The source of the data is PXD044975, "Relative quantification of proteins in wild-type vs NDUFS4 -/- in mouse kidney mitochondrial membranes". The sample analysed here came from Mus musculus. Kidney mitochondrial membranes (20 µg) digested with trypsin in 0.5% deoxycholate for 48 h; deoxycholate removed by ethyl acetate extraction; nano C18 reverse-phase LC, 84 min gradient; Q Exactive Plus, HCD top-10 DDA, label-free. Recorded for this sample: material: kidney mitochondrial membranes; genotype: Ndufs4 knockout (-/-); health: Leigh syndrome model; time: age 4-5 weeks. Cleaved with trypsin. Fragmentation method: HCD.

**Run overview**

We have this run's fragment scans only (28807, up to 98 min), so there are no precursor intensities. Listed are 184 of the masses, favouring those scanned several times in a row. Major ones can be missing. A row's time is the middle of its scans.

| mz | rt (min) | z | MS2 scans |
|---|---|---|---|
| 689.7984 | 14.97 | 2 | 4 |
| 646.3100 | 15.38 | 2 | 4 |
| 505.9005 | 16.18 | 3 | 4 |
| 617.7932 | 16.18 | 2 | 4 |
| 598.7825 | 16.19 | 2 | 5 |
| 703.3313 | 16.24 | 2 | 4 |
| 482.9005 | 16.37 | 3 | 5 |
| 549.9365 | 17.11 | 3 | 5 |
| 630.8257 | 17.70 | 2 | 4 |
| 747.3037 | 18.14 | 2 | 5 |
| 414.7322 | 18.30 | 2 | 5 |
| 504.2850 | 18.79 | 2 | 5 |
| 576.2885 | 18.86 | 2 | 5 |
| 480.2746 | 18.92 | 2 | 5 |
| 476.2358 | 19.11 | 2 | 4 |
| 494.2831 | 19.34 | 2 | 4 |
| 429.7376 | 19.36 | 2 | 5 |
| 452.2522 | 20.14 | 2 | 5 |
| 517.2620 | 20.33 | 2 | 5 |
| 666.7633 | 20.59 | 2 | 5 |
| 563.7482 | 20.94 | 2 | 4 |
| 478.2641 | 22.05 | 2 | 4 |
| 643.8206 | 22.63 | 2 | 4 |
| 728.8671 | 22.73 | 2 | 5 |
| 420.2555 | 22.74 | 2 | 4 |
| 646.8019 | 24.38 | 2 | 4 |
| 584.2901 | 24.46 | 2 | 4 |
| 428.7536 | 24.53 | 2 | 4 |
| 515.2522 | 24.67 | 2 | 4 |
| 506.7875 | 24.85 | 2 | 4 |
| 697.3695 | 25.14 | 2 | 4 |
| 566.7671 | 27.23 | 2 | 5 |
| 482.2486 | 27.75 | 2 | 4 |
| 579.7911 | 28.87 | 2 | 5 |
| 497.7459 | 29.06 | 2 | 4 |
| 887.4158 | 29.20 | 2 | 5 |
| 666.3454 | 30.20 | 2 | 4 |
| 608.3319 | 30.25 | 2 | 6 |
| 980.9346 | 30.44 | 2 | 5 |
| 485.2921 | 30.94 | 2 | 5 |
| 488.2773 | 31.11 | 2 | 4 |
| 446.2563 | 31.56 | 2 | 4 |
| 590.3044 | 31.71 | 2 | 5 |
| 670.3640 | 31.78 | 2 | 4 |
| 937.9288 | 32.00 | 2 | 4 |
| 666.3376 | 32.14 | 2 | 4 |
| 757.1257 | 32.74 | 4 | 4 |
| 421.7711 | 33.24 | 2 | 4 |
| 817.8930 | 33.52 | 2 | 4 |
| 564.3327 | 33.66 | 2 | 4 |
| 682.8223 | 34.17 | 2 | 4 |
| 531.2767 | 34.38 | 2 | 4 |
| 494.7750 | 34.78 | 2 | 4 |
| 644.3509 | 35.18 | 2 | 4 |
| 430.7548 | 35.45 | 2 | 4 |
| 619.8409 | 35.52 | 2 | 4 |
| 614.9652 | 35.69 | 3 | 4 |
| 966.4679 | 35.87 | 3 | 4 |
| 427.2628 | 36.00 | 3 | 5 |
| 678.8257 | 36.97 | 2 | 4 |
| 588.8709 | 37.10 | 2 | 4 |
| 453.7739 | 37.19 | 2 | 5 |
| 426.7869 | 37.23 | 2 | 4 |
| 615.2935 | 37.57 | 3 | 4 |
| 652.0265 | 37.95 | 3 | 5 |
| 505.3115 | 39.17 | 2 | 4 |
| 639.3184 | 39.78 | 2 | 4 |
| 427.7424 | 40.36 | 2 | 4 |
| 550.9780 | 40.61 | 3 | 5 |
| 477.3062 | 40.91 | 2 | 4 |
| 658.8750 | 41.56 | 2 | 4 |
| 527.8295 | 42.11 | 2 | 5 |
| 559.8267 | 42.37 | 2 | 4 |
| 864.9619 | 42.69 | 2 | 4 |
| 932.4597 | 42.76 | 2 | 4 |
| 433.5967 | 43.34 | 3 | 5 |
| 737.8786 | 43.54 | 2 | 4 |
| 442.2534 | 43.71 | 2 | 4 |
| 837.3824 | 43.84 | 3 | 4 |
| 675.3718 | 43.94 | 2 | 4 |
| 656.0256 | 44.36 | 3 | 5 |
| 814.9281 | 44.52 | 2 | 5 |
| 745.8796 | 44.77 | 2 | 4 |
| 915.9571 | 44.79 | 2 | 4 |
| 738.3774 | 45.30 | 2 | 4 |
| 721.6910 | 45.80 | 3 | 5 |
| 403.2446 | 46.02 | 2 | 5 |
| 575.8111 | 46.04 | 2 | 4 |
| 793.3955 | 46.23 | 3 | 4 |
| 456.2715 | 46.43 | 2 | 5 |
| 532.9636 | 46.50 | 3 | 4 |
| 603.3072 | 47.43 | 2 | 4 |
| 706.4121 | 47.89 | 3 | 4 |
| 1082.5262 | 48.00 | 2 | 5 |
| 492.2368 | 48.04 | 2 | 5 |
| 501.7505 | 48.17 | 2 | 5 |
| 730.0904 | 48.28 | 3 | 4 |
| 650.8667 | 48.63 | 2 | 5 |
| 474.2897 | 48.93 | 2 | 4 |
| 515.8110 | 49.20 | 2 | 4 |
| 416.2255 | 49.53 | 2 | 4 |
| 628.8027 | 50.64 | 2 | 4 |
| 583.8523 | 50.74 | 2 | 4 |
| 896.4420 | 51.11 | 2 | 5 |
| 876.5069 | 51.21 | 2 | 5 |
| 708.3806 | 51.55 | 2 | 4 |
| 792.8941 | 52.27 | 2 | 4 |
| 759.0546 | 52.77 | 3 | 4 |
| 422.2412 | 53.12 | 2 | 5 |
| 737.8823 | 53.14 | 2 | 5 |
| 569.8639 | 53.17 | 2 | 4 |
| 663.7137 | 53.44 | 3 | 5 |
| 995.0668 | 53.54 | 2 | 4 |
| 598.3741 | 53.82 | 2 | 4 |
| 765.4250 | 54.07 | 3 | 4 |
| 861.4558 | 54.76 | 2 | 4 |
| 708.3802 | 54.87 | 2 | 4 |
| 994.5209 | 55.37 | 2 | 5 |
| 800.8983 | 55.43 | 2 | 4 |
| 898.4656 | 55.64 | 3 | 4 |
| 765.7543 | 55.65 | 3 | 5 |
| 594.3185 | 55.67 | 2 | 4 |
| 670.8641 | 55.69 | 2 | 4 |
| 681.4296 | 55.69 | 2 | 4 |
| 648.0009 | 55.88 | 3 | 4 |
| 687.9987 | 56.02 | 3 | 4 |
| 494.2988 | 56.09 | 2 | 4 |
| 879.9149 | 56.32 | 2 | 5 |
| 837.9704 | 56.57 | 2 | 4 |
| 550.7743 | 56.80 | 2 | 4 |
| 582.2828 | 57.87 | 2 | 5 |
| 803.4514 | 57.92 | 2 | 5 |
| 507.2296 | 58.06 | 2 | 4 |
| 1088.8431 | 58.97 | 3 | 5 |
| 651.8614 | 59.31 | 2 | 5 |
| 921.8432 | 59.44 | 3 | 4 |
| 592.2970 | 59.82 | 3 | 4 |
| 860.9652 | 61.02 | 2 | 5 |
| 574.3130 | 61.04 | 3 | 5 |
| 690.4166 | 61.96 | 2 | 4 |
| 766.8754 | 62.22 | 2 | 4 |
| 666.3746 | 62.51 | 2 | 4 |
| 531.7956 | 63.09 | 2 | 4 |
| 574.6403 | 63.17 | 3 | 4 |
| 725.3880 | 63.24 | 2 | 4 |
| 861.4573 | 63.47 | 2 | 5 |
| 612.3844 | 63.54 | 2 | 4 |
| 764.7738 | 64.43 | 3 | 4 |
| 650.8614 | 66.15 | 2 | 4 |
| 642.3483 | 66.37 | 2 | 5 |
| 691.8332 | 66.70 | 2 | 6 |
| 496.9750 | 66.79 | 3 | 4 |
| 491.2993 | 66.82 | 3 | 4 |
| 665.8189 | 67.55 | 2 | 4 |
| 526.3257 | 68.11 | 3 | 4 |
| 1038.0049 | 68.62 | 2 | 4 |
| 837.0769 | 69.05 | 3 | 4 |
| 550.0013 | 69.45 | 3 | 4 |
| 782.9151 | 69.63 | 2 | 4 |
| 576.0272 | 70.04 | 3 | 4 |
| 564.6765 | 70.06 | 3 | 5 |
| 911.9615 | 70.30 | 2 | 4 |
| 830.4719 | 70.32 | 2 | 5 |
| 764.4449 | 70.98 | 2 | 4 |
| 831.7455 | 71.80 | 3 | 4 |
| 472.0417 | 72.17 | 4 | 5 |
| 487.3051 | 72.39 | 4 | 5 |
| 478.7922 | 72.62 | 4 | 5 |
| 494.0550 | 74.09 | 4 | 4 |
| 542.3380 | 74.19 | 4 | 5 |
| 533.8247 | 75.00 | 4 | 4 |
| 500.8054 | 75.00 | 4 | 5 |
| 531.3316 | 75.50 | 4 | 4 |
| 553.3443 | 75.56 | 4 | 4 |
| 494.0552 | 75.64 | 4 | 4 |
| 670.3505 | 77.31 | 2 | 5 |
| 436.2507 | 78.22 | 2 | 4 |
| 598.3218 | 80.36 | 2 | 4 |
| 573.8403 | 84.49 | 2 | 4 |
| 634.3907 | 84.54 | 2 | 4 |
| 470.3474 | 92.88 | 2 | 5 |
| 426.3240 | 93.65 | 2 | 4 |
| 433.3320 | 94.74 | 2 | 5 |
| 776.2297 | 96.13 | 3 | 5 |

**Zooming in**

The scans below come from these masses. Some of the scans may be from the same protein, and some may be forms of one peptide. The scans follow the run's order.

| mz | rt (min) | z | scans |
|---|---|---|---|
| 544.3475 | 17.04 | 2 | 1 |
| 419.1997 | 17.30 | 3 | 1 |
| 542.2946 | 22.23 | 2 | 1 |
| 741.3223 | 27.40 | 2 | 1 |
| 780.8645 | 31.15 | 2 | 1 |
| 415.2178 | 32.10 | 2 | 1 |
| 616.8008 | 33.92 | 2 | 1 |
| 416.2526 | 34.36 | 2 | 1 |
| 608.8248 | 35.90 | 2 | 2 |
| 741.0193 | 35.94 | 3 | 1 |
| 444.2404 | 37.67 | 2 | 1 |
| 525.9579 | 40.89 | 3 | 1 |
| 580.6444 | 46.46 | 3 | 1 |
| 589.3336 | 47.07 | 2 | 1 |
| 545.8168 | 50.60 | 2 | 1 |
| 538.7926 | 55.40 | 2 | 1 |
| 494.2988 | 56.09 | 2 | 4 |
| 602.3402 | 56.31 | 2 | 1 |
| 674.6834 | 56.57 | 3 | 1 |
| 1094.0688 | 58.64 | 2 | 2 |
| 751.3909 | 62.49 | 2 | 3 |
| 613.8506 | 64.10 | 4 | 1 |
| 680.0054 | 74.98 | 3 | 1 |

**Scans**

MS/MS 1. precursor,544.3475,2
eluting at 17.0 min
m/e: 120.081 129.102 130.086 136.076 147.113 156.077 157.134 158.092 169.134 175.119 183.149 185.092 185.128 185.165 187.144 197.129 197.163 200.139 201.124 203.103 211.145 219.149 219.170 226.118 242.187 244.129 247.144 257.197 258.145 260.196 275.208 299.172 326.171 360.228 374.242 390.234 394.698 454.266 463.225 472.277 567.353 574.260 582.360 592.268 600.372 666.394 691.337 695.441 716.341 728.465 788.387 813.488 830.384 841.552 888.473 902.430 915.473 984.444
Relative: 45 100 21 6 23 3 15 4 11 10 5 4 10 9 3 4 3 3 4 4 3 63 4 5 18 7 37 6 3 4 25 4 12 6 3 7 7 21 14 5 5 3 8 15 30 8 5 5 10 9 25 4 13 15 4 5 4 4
Fragment ions:
147.113 y1 +K
275.208 y2 +K
390.234 y3 +D
600.372 y5 +PI
728.465 y6 +K
841.552 y7 +I
247.144 b2 +FV
360.228 b3 +I
813.488 b7
129.102 y1-18
130.086 y1-17
257.197 y2-18
582.360 y5-18
219.149 a2
183.149 int. PI-28
211.145 int. PI
242.187 int. IK
244.129 int. DK
326.171 int. PID
454.266 int. KPID
120.081 immonium F
Top candidate: FVIKPIDKK
Estimated confidence: secure, 99%

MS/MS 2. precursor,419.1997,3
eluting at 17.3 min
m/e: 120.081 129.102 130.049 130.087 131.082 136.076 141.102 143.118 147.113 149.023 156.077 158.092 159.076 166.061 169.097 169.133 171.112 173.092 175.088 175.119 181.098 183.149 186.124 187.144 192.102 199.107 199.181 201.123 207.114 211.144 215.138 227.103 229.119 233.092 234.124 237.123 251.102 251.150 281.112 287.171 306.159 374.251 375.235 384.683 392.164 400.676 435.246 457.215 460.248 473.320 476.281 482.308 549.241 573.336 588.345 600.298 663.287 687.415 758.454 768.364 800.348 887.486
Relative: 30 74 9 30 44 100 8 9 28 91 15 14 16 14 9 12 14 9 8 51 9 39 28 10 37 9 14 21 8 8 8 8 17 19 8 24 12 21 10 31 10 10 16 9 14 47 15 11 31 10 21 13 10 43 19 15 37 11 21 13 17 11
Fragment ions:
175.119 y1 +R
306.159 y2 +M
549.241 y4 +EN
663.287 y5 +N
800.348 y6 +H
400.676 y6(2+)
457.215 y7(2+) +I
158.092 y1-17
392.164 y6-17(2+)
Top candidate: NDIIHNENMR
Estimated confidence: secure, 99%

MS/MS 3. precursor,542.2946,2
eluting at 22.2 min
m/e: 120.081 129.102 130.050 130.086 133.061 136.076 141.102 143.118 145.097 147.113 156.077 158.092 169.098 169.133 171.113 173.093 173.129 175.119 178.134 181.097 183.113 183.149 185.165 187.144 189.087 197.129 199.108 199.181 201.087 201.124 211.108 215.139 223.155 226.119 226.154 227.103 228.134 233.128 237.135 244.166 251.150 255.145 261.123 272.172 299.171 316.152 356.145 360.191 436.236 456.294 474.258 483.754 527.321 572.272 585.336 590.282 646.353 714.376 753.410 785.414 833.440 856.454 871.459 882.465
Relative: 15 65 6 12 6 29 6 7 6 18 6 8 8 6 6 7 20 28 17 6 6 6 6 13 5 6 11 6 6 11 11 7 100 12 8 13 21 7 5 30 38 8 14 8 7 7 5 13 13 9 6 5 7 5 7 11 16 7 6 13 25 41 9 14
Fragment ions:
175.119 y1 +R
272.172 y2 +P
456.294 y4 +AL
585.336 y5 +E
714.376 y6 +E
785.414 y7 +A
856.454 y8 +A
228.134 b2 +VQ
299.171 b3 +A
158.092 y1-17
255.145 y2-17
483.754 y9-18(2+)
211.108 b2-17
Top candidate: VQAAEEALPR
Estimated confidence: secure, 99%

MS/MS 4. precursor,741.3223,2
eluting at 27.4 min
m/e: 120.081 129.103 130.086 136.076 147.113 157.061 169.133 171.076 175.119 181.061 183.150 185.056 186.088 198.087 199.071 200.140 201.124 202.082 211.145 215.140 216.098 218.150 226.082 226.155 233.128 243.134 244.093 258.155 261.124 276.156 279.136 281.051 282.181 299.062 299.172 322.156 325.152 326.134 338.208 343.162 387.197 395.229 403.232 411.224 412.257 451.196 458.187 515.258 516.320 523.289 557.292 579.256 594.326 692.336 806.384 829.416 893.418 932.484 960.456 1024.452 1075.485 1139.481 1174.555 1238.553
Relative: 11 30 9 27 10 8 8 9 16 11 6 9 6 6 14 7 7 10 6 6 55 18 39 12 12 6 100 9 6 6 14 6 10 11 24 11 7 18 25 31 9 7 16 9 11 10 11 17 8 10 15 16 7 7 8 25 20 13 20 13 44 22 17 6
Fragment ions:
175.119 y1 +R
322.156 y2 +M[Oxidation]
451.196 y3 +E
579.256 y4 +Q
692.336 y5 +I
806.384 y6 +N
893.418 y7 +S
1024.452 y8 +M
1139.481 y9 +D
1238.553 y10 +V
244.093 b2 +NE
343.162 b3 +V
458.187 b4 +D
258.155 y2-64
387.197 y3-64
515.258 y4-64
829.416 y7-64
960.456 y8-64
1075.485 y9-64
1174.555 y10-64
226.082 b2-18
325.152 b3-18
326.134 b3-17
216.098 a2
Top candidate: NEVDMSNIQEM[Oxidation]R
Estimated confidence: secure, 99%

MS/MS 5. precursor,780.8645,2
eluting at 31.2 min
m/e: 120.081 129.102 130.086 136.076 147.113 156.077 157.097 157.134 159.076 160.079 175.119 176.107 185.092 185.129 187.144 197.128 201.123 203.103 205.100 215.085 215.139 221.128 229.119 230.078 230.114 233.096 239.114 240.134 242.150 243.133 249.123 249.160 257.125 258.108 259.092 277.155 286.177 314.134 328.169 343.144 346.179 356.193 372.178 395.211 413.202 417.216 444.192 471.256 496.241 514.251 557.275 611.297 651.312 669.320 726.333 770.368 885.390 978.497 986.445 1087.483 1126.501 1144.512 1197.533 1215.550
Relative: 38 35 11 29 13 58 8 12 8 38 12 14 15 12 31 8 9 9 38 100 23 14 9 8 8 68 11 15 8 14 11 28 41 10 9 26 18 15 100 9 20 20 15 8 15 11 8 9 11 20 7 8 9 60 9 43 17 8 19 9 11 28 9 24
Fragment ions:
156.077 y1 +H
257.125 y2 +T
356.193 y3 +V
669.320 y6 +PTD
770.368 y7 +T
885.390 y8 +D
986.445 y9 +T
1087.483 y10 +T
1144.512 y11 +G
1215.550 y12 +A
233.096 b2 +MT
346.179 b3 +I
417.216 b4 +A
239.114 y2-18
651.312 y6-18
1126.501 y11-18
1197.533 y12-18
215.085 b2-18
328.169 b3-18
557.275 b6-18
205.100 a2
157.134 int. IA-28
159.076 int. GT
185.092 int. TT-18
185.129 int. IA
187.144 int. TI-28
197.128 int. TI-18
201.123 int. VT
203.103 int. TT
215.139 int. TI
230.114 int. AGT
242.150 int. IAG
286.177 int. TIA
314.134 int. DTP
413.202 int. PTDV
514.251 int. PTDVT
Top candidate: MTIAGTTDTPTDVTH
Estimated confidence: secure, 99%

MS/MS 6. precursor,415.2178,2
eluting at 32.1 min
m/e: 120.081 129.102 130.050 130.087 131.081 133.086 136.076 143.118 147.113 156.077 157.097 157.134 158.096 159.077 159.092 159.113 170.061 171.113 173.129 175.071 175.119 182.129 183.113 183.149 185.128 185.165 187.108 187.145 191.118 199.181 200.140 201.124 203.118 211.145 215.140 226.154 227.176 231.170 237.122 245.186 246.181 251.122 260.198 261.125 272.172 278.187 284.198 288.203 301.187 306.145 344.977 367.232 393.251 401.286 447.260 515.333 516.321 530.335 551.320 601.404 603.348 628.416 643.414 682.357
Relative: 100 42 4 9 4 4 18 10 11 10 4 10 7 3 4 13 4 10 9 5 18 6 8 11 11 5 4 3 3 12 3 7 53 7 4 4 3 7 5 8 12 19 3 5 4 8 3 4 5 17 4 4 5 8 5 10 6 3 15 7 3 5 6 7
Fragment ions:
147.113 y1 +K
246.181 y2 +V
393.251 y3 +F
551.320 y5 +SA
682.357 y6 +M
129.102 y1-18
130.087 y1-17
447.260 y4-17
251.122 a2
306.145 int. SAF
120.081 immonium F
Top candidate: FMSAFVK
Estimated confidence: favoured, 80%

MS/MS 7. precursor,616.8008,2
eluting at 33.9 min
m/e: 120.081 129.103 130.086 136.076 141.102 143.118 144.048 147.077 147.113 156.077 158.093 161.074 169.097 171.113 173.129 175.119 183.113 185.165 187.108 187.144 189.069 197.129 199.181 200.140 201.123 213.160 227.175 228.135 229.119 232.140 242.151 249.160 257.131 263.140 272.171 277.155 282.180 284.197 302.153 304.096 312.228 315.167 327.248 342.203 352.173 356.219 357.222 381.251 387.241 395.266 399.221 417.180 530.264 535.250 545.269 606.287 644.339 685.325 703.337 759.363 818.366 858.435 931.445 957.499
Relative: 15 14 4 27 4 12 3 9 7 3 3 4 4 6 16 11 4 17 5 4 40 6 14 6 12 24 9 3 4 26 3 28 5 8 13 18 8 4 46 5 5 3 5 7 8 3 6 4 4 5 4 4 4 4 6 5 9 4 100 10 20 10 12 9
Fragment ions:
175.119 y1 +R
232.140 y2 +G
535.250 y5 +TSD
606.287 y6 +A
703.337 y7 +P
352.173 y7(2+)
818.366 y8 +D
931.445 y9 +L
189.069 b2 +MG
302.153 b3 +L
530.264 b5 +LD
158.093 y1-17
685.325 y7-18
161.074 a2
141.102 int. PA-28
143.118 int. GL-28
169.097 int. PA
171.113 int. GL
199.181 int. LL-28
201.123 int. LD-28
227.175 int. LL
229.119 int. LD
284.197 int. GLL
342.203 int. LLD
399.221 int. GLLD
Top candidate: MGLLDPATSDGR
Estimated confidence: secure, 99%

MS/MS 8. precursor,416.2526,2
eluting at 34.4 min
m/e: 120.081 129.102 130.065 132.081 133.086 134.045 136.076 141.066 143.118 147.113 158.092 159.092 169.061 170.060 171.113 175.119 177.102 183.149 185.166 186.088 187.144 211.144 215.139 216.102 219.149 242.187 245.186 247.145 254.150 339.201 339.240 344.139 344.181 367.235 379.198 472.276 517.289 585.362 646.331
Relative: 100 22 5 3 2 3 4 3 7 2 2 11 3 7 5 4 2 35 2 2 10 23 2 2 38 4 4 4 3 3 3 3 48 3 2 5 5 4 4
Compared with scan 1, this peptide measures about 256.19 Da lighter. Recurring here: that scan's b2. Moved by the same mass: scan 1's y3 to 134.045 (y1 here), y5 to 344.181 (y3 here), y6 to 472.276 (y4 here), y7 to 585.362 (y5 here).
Fragment ions:
134.045 y1 +D
344.181 y3 +PI
472.276 y4 +K
585.362 y5 +I
247.145 b2 +FV
219.149 a2
183.149 int. PI-28
211.144 int. PI
242.187 int. IK
339.240 int. IKP
120.081 immonium F
Top candidate: FVIKPID
Estimated confidence: probable, 85%

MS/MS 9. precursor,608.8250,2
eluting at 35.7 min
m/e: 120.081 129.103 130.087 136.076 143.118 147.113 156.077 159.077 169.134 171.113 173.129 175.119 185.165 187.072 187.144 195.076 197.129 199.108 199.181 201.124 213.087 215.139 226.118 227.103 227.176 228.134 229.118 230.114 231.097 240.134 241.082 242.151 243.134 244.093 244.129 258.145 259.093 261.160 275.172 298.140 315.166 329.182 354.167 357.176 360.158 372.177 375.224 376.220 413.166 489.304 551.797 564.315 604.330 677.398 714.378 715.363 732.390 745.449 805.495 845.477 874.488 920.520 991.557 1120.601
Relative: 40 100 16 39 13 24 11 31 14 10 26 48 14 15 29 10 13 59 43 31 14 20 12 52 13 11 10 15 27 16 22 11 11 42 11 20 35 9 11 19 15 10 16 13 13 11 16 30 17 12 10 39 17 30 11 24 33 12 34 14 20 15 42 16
Fragment ions:
147.113 y1 +K
275.172 y2 +Q
376.220 y3 +T
489.304 y4 +I
604.330 y5 +D
732.390 y6 +Q
845.477 y7 +I
259.093 b2 +EE
372.177 b3 +L
129.103 y1-18
130.087 y1-17
258.145 y2-17
714.378 y6-18
715.363 y6-17
241.082 b2-18
354.167 b3-18
231.097 a2
357.176 int. IQD
Top candidate: EELIQDITQK
Estimated confidence: secure, 99%

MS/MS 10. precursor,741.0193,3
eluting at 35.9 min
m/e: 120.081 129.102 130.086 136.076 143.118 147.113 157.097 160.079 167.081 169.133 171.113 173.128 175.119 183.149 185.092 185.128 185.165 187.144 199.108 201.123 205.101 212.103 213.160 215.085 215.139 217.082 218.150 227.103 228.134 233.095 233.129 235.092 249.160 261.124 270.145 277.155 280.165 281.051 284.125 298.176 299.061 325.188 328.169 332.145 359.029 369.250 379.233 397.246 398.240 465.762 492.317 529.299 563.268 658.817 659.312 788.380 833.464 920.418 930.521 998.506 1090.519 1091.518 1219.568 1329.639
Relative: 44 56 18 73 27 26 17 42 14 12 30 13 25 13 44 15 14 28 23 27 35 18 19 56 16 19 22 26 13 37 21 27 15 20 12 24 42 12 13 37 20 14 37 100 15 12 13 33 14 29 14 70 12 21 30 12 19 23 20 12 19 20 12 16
Fragment ions:
235.092 y2 +SE
332.145 y3 +P
1329.639 y12
233.095 b2 +MT
217.082 y2-18
998.506 y9-18
215.085 b2-18
328.169 b3-18
205.101 a2
280.165 int. IPS-18
298.176 int. IPS
Top candidate: MTIAGTTDTPTDVTHHPIPSE
Estimated confidence: probable, 90%

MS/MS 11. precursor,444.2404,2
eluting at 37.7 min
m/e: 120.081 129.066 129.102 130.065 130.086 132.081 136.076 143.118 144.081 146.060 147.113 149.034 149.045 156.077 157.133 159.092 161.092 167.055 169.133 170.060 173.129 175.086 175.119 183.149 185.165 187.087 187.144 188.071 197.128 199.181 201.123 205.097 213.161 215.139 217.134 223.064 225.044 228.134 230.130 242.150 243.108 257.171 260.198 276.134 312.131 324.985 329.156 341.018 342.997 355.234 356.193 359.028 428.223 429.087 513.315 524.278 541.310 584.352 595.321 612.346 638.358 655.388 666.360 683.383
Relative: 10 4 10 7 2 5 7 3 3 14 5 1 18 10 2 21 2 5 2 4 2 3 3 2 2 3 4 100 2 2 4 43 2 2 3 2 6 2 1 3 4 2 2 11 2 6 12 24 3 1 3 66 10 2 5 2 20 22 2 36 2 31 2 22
Fragment ions:
205.097 y1 +W
276.134 y2 +A
329.156 b3 +RGD
428.223 b4 +V
541.310 b5 +L
612.346 b6 +A
683.383 b7 +A
187.087 y1-18
312.131 b3-17
524.278 b5-17
595.321 b6-17
666.360 b7-17
513.315 a5
584.352 a6
655.388 a7
355.234 int. VLAA
159.092 immonium W
Top candidate: RGDVLAAW
Estimated confidence: secure, 98%

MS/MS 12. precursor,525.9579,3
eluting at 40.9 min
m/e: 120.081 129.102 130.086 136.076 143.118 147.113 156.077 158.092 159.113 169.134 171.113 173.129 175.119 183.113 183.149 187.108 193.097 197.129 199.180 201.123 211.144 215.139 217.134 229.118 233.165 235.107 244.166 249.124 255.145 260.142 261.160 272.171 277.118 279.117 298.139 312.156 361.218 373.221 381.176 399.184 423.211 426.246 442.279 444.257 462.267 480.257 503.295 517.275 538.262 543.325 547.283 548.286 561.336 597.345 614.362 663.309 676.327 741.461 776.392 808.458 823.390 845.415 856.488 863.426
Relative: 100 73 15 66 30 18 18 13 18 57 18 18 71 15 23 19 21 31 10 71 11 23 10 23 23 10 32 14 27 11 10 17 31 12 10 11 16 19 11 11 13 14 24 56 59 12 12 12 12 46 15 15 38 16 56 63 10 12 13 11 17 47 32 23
Fragment ions:
175.119 y1 +R
272.171 y2 +P
373.221 y3 +T
444.257 y4 +A
543.325 y5 +V
614.362 y6 +A
548.286 b4
663.309 b5 +D
776.392 b6 +I
863.426 b7 +S
517.275 b9(2+) +VA
158.092 y1-17
255.145 y2-17
426.246 y4-18
845.415 b7-18
423.211 b7-18(2+)
136.076 immonium Y
Top candidate: RDYIDISVAVATPR
Estimated confidence: probable, 90%

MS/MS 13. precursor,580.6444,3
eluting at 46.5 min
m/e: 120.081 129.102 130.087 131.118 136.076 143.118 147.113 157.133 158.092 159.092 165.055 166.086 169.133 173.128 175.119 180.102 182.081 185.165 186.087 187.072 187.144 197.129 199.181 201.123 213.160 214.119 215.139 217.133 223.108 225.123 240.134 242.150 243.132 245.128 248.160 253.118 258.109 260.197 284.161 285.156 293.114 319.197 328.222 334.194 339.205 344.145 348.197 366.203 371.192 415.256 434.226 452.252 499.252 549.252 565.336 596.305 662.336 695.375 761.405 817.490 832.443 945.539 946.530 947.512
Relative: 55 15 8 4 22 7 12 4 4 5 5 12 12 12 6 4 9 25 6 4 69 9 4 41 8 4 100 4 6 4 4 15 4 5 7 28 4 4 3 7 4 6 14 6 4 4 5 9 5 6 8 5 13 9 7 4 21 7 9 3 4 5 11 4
Fragment ions:
147.113 y1 +K
248.160 y2 +T
319.197 y3 +A
434.226 y4 +D
549.252 y5 +D
662.336 y6 +I
761.405 y7 +V
832.443 y8 +A
242.150 b2 +LQ
371.192 b3 +E
499.252 b4 +Q
596.305 b5 +P
695.375 b6 +V
129.102 y1-18
130.087 y1-17
225.123 b2-17
Top candidate: LQEQPVVNAVIDDATK
Estimated confidence: secure, 99%

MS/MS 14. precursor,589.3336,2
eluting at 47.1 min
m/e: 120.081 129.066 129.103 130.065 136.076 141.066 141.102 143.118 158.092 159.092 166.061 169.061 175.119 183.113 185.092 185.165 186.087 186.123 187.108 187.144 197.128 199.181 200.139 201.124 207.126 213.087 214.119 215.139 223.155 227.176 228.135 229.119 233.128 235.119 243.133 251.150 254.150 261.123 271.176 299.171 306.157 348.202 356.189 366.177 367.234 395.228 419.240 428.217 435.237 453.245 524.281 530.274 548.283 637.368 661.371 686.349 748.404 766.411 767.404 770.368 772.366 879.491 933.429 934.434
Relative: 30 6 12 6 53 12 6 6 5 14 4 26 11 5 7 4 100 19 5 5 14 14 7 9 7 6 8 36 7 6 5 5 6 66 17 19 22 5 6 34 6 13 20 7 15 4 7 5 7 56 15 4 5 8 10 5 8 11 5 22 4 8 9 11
Fragment ions:
356.189 y3 +HLS
453.245 y4 +P
524.281 y5 +A
637.368 y6 +I
766.411 y7 +E
879.491 y8 +L
186.087 b2 +AN
299.171 b3 +L
201.124 y2-18
435.237 y4-18
748.404 y7-18
169.061 b2-17
395.228 b4-17
158.092 a2
271.176 a3
306.157 int. APH
348.202 int. PHL
419.240 int. IAPH
Top candidate: ANLLEIAPHLS
Estimated confidence: secure, 99%

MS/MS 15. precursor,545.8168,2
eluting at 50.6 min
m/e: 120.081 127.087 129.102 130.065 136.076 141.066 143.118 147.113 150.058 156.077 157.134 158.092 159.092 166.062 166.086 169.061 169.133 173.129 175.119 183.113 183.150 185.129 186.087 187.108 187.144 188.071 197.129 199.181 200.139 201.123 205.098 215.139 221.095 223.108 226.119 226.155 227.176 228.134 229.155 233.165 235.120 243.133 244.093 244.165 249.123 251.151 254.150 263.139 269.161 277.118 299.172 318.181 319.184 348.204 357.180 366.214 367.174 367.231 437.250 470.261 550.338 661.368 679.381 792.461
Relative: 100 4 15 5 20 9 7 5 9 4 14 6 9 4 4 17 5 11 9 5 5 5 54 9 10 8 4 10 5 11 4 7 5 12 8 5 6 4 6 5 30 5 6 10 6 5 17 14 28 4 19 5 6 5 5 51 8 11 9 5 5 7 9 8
Relative to scan 14, this peptide measures about 87.03 Da lighter. The peaks in common include scan 14's b2 and b3. Moved by the same mass: scan 14's y3 to 269.161 (y2 here), y4 to 366.214 (y3 here), y5 to 437.250 (y4 here), y6 to 550.338 (y5 here), y7 to 679.381 (y6 here).
Fragment ions:
269.161 y2 +HL
366.214 y3 +P
437.250 y4 +A
550.338 y5 +I
679.381 y6 +E
792.461 y7 +L
186.087 b2 +AN
299.172 b3 +L
251.151 y2-18
348.204 y3-18
661.368 y6-18
169.061 b2-17
158.092 a2
470.261 int. NLLE
Top candidate: ANLLEIAPHL
Estimated confidence: secure, 99%

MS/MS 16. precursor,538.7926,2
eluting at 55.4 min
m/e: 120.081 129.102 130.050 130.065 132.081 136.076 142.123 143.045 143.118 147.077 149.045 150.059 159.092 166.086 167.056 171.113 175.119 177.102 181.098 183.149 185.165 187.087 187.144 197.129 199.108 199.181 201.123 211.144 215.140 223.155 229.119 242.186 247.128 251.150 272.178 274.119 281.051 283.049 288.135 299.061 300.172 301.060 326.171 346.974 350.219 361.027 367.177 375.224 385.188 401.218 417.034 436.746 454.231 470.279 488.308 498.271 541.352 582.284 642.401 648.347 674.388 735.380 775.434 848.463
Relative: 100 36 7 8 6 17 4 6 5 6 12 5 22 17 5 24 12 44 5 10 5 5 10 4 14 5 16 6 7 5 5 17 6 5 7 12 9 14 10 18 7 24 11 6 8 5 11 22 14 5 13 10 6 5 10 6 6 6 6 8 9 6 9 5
Fragment ions:
247.128 y2 +LD
375.224 y3 +K
488.308 y4 +L
674.388 y5 +W
775.434 y6 +T
436.746 y7(2+) +P
229.119 y2-18
187.087 b2-18
385.188 b4-18
177.102 a2
401.218 int. TWL
498.271 int. PTWL
541.352 int. WLKL
120.081 immonium F
159.092 immonium W
Top candidate: GFPTWLKLD
Estimated confidence: probable, 95%

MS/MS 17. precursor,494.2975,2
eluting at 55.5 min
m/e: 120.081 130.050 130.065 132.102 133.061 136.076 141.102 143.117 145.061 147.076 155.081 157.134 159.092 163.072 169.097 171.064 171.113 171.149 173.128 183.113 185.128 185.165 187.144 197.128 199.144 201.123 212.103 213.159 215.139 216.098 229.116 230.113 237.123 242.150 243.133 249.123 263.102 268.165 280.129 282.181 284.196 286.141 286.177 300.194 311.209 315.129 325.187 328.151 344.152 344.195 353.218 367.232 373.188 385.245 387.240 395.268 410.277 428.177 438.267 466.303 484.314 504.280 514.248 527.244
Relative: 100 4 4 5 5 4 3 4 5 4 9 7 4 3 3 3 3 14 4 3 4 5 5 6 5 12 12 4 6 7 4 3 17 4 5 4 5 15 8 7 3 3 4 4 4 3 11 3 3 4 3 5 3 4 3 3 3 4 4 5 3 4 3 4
Fragment ions:
237.123 y2 +FA
504.280 y5 +PGL
199.144 b2 +VV
300.194 b3 +T
484.314 b5 +IA
282.181 b3-18
395.268 b4-18
466.303 b5-18
171.149 a2
268.165 int. PGL
286.177 int. TIA
385.245 int. VTIA
120.081 immonium F
Top candidate: VVTIAPGLFA
Estimated confidence: uncertain, 40%

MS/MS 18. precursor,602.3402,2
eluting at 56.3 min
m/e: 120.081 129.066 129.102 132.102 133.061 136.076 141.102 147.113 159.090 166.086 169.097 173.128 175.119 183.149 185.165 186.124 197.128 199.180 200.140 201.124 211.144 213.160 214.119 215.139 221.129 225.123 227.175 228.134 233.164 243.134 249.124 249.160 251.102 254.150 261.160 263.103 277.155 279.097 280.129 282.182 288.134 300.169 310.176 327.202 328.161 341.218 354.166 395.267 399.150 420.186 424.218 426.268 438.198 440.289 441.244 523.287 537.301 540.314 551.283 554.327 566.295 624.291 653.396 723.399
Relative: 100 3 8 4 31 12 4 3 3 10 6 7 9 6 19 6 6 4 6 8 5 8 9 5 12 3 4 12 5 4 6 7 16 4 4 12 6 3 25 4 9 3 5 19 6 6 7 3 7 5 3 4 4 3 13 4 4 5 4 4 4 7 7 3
Fragment ions:
133.061 y1 +N
280.129 y2 +F
438.198 y4 +GT
551.283 y5 +I
213.160 b2 +VI
327.202 b3 +N
426.268 b4 +V
540.314 b5 +N
653.396 b6 +L
263.103 y2-17
420.186 y4-18
310.176 b3-17
523.287 b5-17
185.165 a2
186.124 int. NV-28
199.180 int. LI-28
200.140 int. IN-28
214.119 int. NV
221.129 int. TF-28
227.175 int. LI
228.134 int. IN
249.124 int. TF
328.161 int. NVN
341.218 int. NLI
440.289 int. VNLI
441.244 int. INVN
120.081 immonium F
Top candidate: VINVNLIGTFN
Estimated confidence: secure, 99%

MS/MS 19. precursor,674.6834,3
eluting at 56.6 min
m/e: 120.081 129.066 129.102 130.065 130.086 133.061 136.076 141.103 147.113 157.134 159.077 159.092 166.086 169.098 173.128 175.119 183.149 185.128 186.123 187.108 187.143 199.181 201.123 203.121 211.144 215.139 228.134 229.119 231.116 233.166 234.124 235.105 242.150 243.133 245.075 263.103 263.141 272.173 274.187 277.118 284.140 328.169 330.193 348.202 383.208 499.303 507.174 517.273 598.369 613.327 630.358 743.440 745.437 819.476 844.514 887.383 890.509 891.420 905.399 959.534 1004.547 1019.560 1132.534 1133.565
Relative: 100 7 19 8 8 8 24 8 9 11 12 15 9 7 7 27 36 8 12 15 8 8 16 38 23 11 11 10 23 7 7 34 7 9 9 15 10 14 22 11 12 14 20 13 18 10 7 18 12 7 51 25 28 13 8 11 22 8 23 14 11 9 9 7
Fragment ions:
175.119 y1 +R
274.187 y2 +V
517.273 y4 +NE
630.358 y5 +L
743.440 y6 +I
890.509 y7 +F
1004.547 y8 +N
348.202 b3 +HPI
905.399 b8
1132.534 b10 +IN
613.327 y5-17
330.193 b3-18
887.383 b8-18
120.081 immonium F
Top candidate: HPIPSEEDINFILNEVR
Estimated confidence: secure, 99%

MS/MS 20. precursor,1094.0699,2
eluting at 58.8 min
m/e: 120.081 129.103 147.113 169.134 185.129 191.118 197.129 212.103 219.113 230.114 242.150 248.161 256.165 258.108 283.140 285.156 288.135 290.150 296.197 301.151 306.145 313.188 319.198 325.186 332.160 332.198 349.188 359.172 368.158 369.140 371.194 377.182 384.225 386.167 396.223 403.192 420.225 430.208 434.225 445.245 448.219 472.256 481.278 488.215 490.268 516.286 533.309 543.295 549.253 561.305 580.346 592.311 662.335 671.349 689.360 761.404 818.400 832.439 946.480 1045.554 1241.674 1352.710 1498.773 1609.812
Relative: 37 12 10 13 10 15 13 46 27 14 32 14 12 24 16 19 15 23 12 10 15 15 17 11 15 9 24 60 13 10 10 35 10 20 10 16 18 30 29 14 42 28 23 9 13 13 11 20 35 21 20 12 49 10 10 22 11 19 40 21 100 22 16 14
Relative to scan 13, this peptide measures about 447.21 Da heavier. The peaks in common include that scan's y1, y2, y3, y4, y5, y6, y7 and y8. Shifted by that mass: that scan's b2 to 689.360 (b7 here), b3 to 818.400 (b8 here).
Fragment ions:
147.113 y1 +K
248.161 y2 +T
319.198 y3 +A
434.225 y4 +D
549.253 y5 +D
662.335 y6 +I
761.404 y7 +V
832.439 y8 +A
1045.554 y10 +VN
1498.773 y14
230.114 b3 +ASA
377.182 b4 +F
448.219 b5 +A
561.305 b6 +L
689.360 b7 +Q
818.400 b8 +E
129.103 y1-18
1352.710 y13-17
1609.812 y15-17
212.103 b3-18
359.172 b4-18
430.208 b5-18
543.295 b6-18
671.349 b7-18
349.188 a4
420.225 a5
533.309 a6
169.134 int. PV-28
185.129 int. AL
191.118 int. AF-28
197.129 int. PV
219.113 int. AF
242.150 int. LQ
258.108 int. QE
285.156 int. VNA
288.135 int. SAF-18
290.150 int. AFA
296.197 int. PVV
306.145 int. SAF
313.188 int. ALQ
325.186 int. QPV
332.198 int. FAL
368.158 int. QEQ-18
371.194 int. LQE
384.225 int. VVNA
386.167 int. QEQ
481.278 int. PVVNA
580.346 int. PVVNAV
120.081 immonium F
Top candidate: ASAFALQEQPVVNAVIDDATK
Estimated confidence: secure, 99%

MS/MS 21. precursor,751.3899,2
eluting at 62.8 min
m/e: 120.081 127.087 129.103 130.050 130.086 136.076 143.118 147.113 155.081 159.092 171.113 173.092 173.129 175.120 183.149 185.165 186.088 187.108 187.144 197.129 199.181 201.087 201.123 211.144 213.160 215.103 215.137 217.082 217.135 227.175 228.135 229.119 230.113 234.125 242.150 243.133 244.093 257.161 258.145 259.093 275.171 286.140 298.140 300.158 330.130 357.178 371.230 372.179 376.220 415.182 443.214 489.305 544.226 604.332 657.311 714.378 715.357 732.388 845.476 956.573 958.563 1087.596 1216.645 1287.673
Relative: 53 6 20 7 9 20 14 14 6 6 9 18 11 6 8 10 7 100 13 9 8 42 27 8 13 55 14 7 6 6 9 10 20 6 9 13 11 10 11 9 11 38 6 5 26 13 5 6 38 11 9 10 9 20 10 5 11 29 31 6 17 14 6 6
Relative to scan 9, this peptide measures about 285.13 Da heavier. Shared peaks include that scan's y1, y2, y3, y4, y5, y6 and y7. Moved by the same mass: that scan's b2 to 544.226 (b5 here), b3 to 657.311 (b6 here).
Fragment ions:
147.113 y1 +K
275.171 y2 +Q
376.220 y3 +T
489.305 y4 +I
604.332 y5 +D
732.388 y6 +Q
845.476 y7 +I
958.563 y8 +L
1087.596 y9 +E
1216.645 y10 +E
1287.673 y11 +A
215.103 b2 +DV
286.140 b3 +A
415.182 b4 +E
544.226 b5 +E
657.311 b6 +L
129.103 y1-18
130.086 y1-17
257.161 y2-18
714.378 y6-18
715.357 y6-17
187.108 a2
258.145 a3
143.118 int. VA-28
171.113 int. VA
173.092 int. AE-28
187.144 int. IT-28
197.129 int. IT-18
199.181 int. LI-28
201.087 int. AE
201.123 int. DI-28
215.137 int. IT
227.175 int. LI
229.119 int. DI
230.113 int. TQ
242.150 int. IQ
243.133 int. EL
244.093 int. QD
259.093 int. EE
300.158 int. VAE
330.130 int. AEE
357.178 int. IQD
372.179 int. EEL
443.214 int. AEEL
Top candidate: DVAEELIQDITQK
Estimated confidence: secure, 99%

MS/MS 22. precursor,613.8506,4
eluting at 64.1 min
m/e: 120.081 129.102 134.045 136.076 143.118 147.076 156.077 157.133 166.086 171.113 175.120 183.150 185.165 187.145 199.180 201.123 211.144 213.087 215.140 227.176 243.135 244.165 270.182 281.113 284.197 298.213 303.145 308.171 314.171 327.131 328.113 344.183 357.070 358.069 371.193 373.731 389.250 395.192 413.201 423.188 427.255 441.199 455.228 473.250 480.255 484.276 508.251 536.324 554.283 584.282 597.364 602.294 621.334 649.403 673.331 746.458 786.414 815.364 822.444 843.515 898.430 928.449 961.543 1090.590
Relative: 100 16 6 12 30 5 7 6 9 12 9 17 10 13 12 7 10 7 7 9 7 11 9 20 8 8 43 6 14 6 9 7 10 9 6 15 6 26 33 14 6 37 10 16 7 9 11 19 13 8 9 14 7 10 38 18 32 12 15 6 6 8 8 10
Fragment ions:
175.120 y1 +R
389.250 y3 +TL
536.324 y4 +F
649.403 y5 +L
746.458 y6 +P
373.731 y6(2+)
961.543 y9 +GGT
1090.590 y10 +E
822.444 y16(2+)
171.113 b2 +GI
284.197 b3 +I
484.276 b5 +EA
597.364 b6 +L
143.118 a2
298.213 int. ALL
314.171 int. IEA
327.131 int. PDGG
427.255 int. IIEA
455.228 int. PDGGK
120.081 immonium F
Top candidate: GIIEALLVPDGGKVEGGTPLFTLR
Estimated confidence: secure, 99%

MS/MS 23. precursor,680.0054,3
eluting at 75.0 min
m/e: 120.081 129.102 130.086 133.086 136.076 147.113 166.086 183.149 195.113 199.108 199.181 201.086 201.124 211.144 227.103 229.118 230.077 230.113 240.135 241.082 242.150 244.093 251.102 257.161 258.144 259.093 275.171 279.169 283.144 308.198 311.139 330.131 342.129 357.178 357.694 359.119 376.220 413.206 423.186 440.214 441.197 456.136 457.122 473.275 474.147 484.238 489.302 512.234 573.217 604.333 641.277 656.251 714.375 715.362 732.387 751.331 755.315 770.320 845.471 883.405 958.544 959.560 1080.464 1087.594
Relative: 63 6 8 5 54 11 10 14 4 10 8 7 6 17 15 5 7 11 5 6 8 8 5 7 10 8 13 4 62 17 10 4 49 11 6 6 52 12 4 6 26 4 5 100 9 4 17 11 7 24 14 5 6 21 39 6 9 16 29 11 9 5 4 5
Against scan 21, this peptide measures about 536.23 Da heavier. The peaks in common include that scan's y2, y3, y4, y5, y6, y7, y8 and y9. Shifted by that mass: that scan's b2 to 751.331 (b6 here), b5 to 1080.464 (b9 here).
Fragment ions:
147.113 y1 +K
275.171 y2 +Q
376.220 y3 +T
489.302 y4 +I
604.333 y5 +D
732.387 y6 +Q
845.471 y7 +I
958.544 y8 +L
1087.594 y9 +E
311.139 b2 +FY
751.331 b6
1080.464 b9 +AEE
129.102 y1-18
130.086 y1-17
257.161 y2-18
258.144 y2-17
714.375 y6-18
715.362 y6-17
357.694 y6-18(2+)
283.144 a2
199.108 int. PE-28
201.086 int. AE
201.124 int. DI-28
227.103 int. PE
229.118 int. DI
230.113 int. TQ
241.082 int. EE-18
242.150 int. IQ
244.093 int. QD
259.093 int. EE
330.131 int. AEE
342.129 int. PED
357.178 int. IQD
441.197 int. PEDV
512.234 int. PEDVA
641.277 int. PEDVAE
120.081 immonium F
136.076 immonium Y
Top candidate: FYPEDVAEELIQDITQK
Estimated confidence: secure, 99%

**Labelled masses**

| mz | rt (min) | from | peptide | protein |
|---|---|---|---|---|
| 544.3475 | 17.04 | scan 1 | FVIKPIDKK | Ezr (or a close relative) |
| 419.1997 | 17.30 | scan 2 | NDIIHNENMR | Ezr |
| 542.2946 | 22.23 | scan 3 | VQAAEEALPR | Gpd2 |
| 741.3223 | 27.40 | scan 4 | NEVDMSNIQEM[Oxidation]R | Dlst |
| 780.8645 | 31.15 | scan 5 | MTIAGTTDTPTDVTH | Gpd2 |
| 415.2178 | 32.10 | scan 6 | FMSAFVK (uncertain) | Dlst, if the peptide is right |
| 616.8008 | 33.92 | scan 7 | MGLLDPATSDGR | Gpd2 |
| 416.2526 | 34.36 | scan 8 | FVIKPID | Ezr (or a close relative) |
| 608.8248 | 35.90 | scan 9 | EELIQDITQK | Ezr |
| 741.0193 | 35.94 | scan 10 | MTIAGTTDTPTDVTHHPIPSE | Gpd2 |
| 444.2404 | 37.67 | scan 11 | RGDVLAAW | Gpd2 |
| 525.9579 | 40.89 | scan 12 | RDYIDISVAVATPR | Dlst |
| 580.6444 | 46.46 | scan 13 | LQEQPVVNAVIDDATK | Dlst |
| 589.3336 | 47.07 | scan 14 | ANLLEIAPHLS | Gpd2 |
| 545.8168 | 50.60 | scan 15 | ANLLEIAPHL | Gpd2 |
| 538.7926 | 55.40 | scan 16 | GFPTWLKLD | Ezr |
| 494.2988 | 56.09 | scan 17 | VVTIAPGLFA (only a guess) | Hsd17b10, if the peptide is right |
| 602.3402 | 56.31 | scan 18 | VINVNLIGTFN | Hsd17b10 |
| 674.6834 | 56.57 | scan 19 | HPIPSEEDINFILNEVR | Gpd2 |
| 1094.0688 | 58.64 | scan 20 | ASAFALQEQPVVNAVIDDATK | Dlst |
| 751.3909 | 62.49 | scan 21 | DVAEELIQDITQK | Ezr |
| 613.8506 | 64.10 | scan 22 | GIIEALLVPDGGKVEGGTPLFTLR | Dlst |
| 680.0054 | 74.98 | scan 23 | FYPEDVAEELIQDITQK | Ezr |

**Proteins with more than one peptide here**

- Scans 1, 2, 8, 9, 16, 21 and 23: 7 peptides of Ezrin (Ezr, P26040). These scans cover residues 54-62, 84-100, 255-263 and 550-559 of its 586 residues. 2 of the peptides could also come from a close relative.
- Scans 3, 5, 7, 10, 11, 14, 15 and 19: 8 peptides of Glycerol-3-phosphate dehydrogenase, mitochondrial (Gpd2, Q64521). These scans cover residues 145-155, 328-339, 349-380, 391-398 and 563-572 of its 727 residues.
- Scans 4, 12, 13, 20 and 22: 5 peptides of Dihydrolipoyllysine-residue succinyltransferase component of 2-oxoglutarate dehydrogenase complex, mitochondrial (Dlst, Q9D2G2). These scans cover residues 122-145, 253-264, 288-308 and 313-326 of its 454 residues. Scan 6 may belong here too.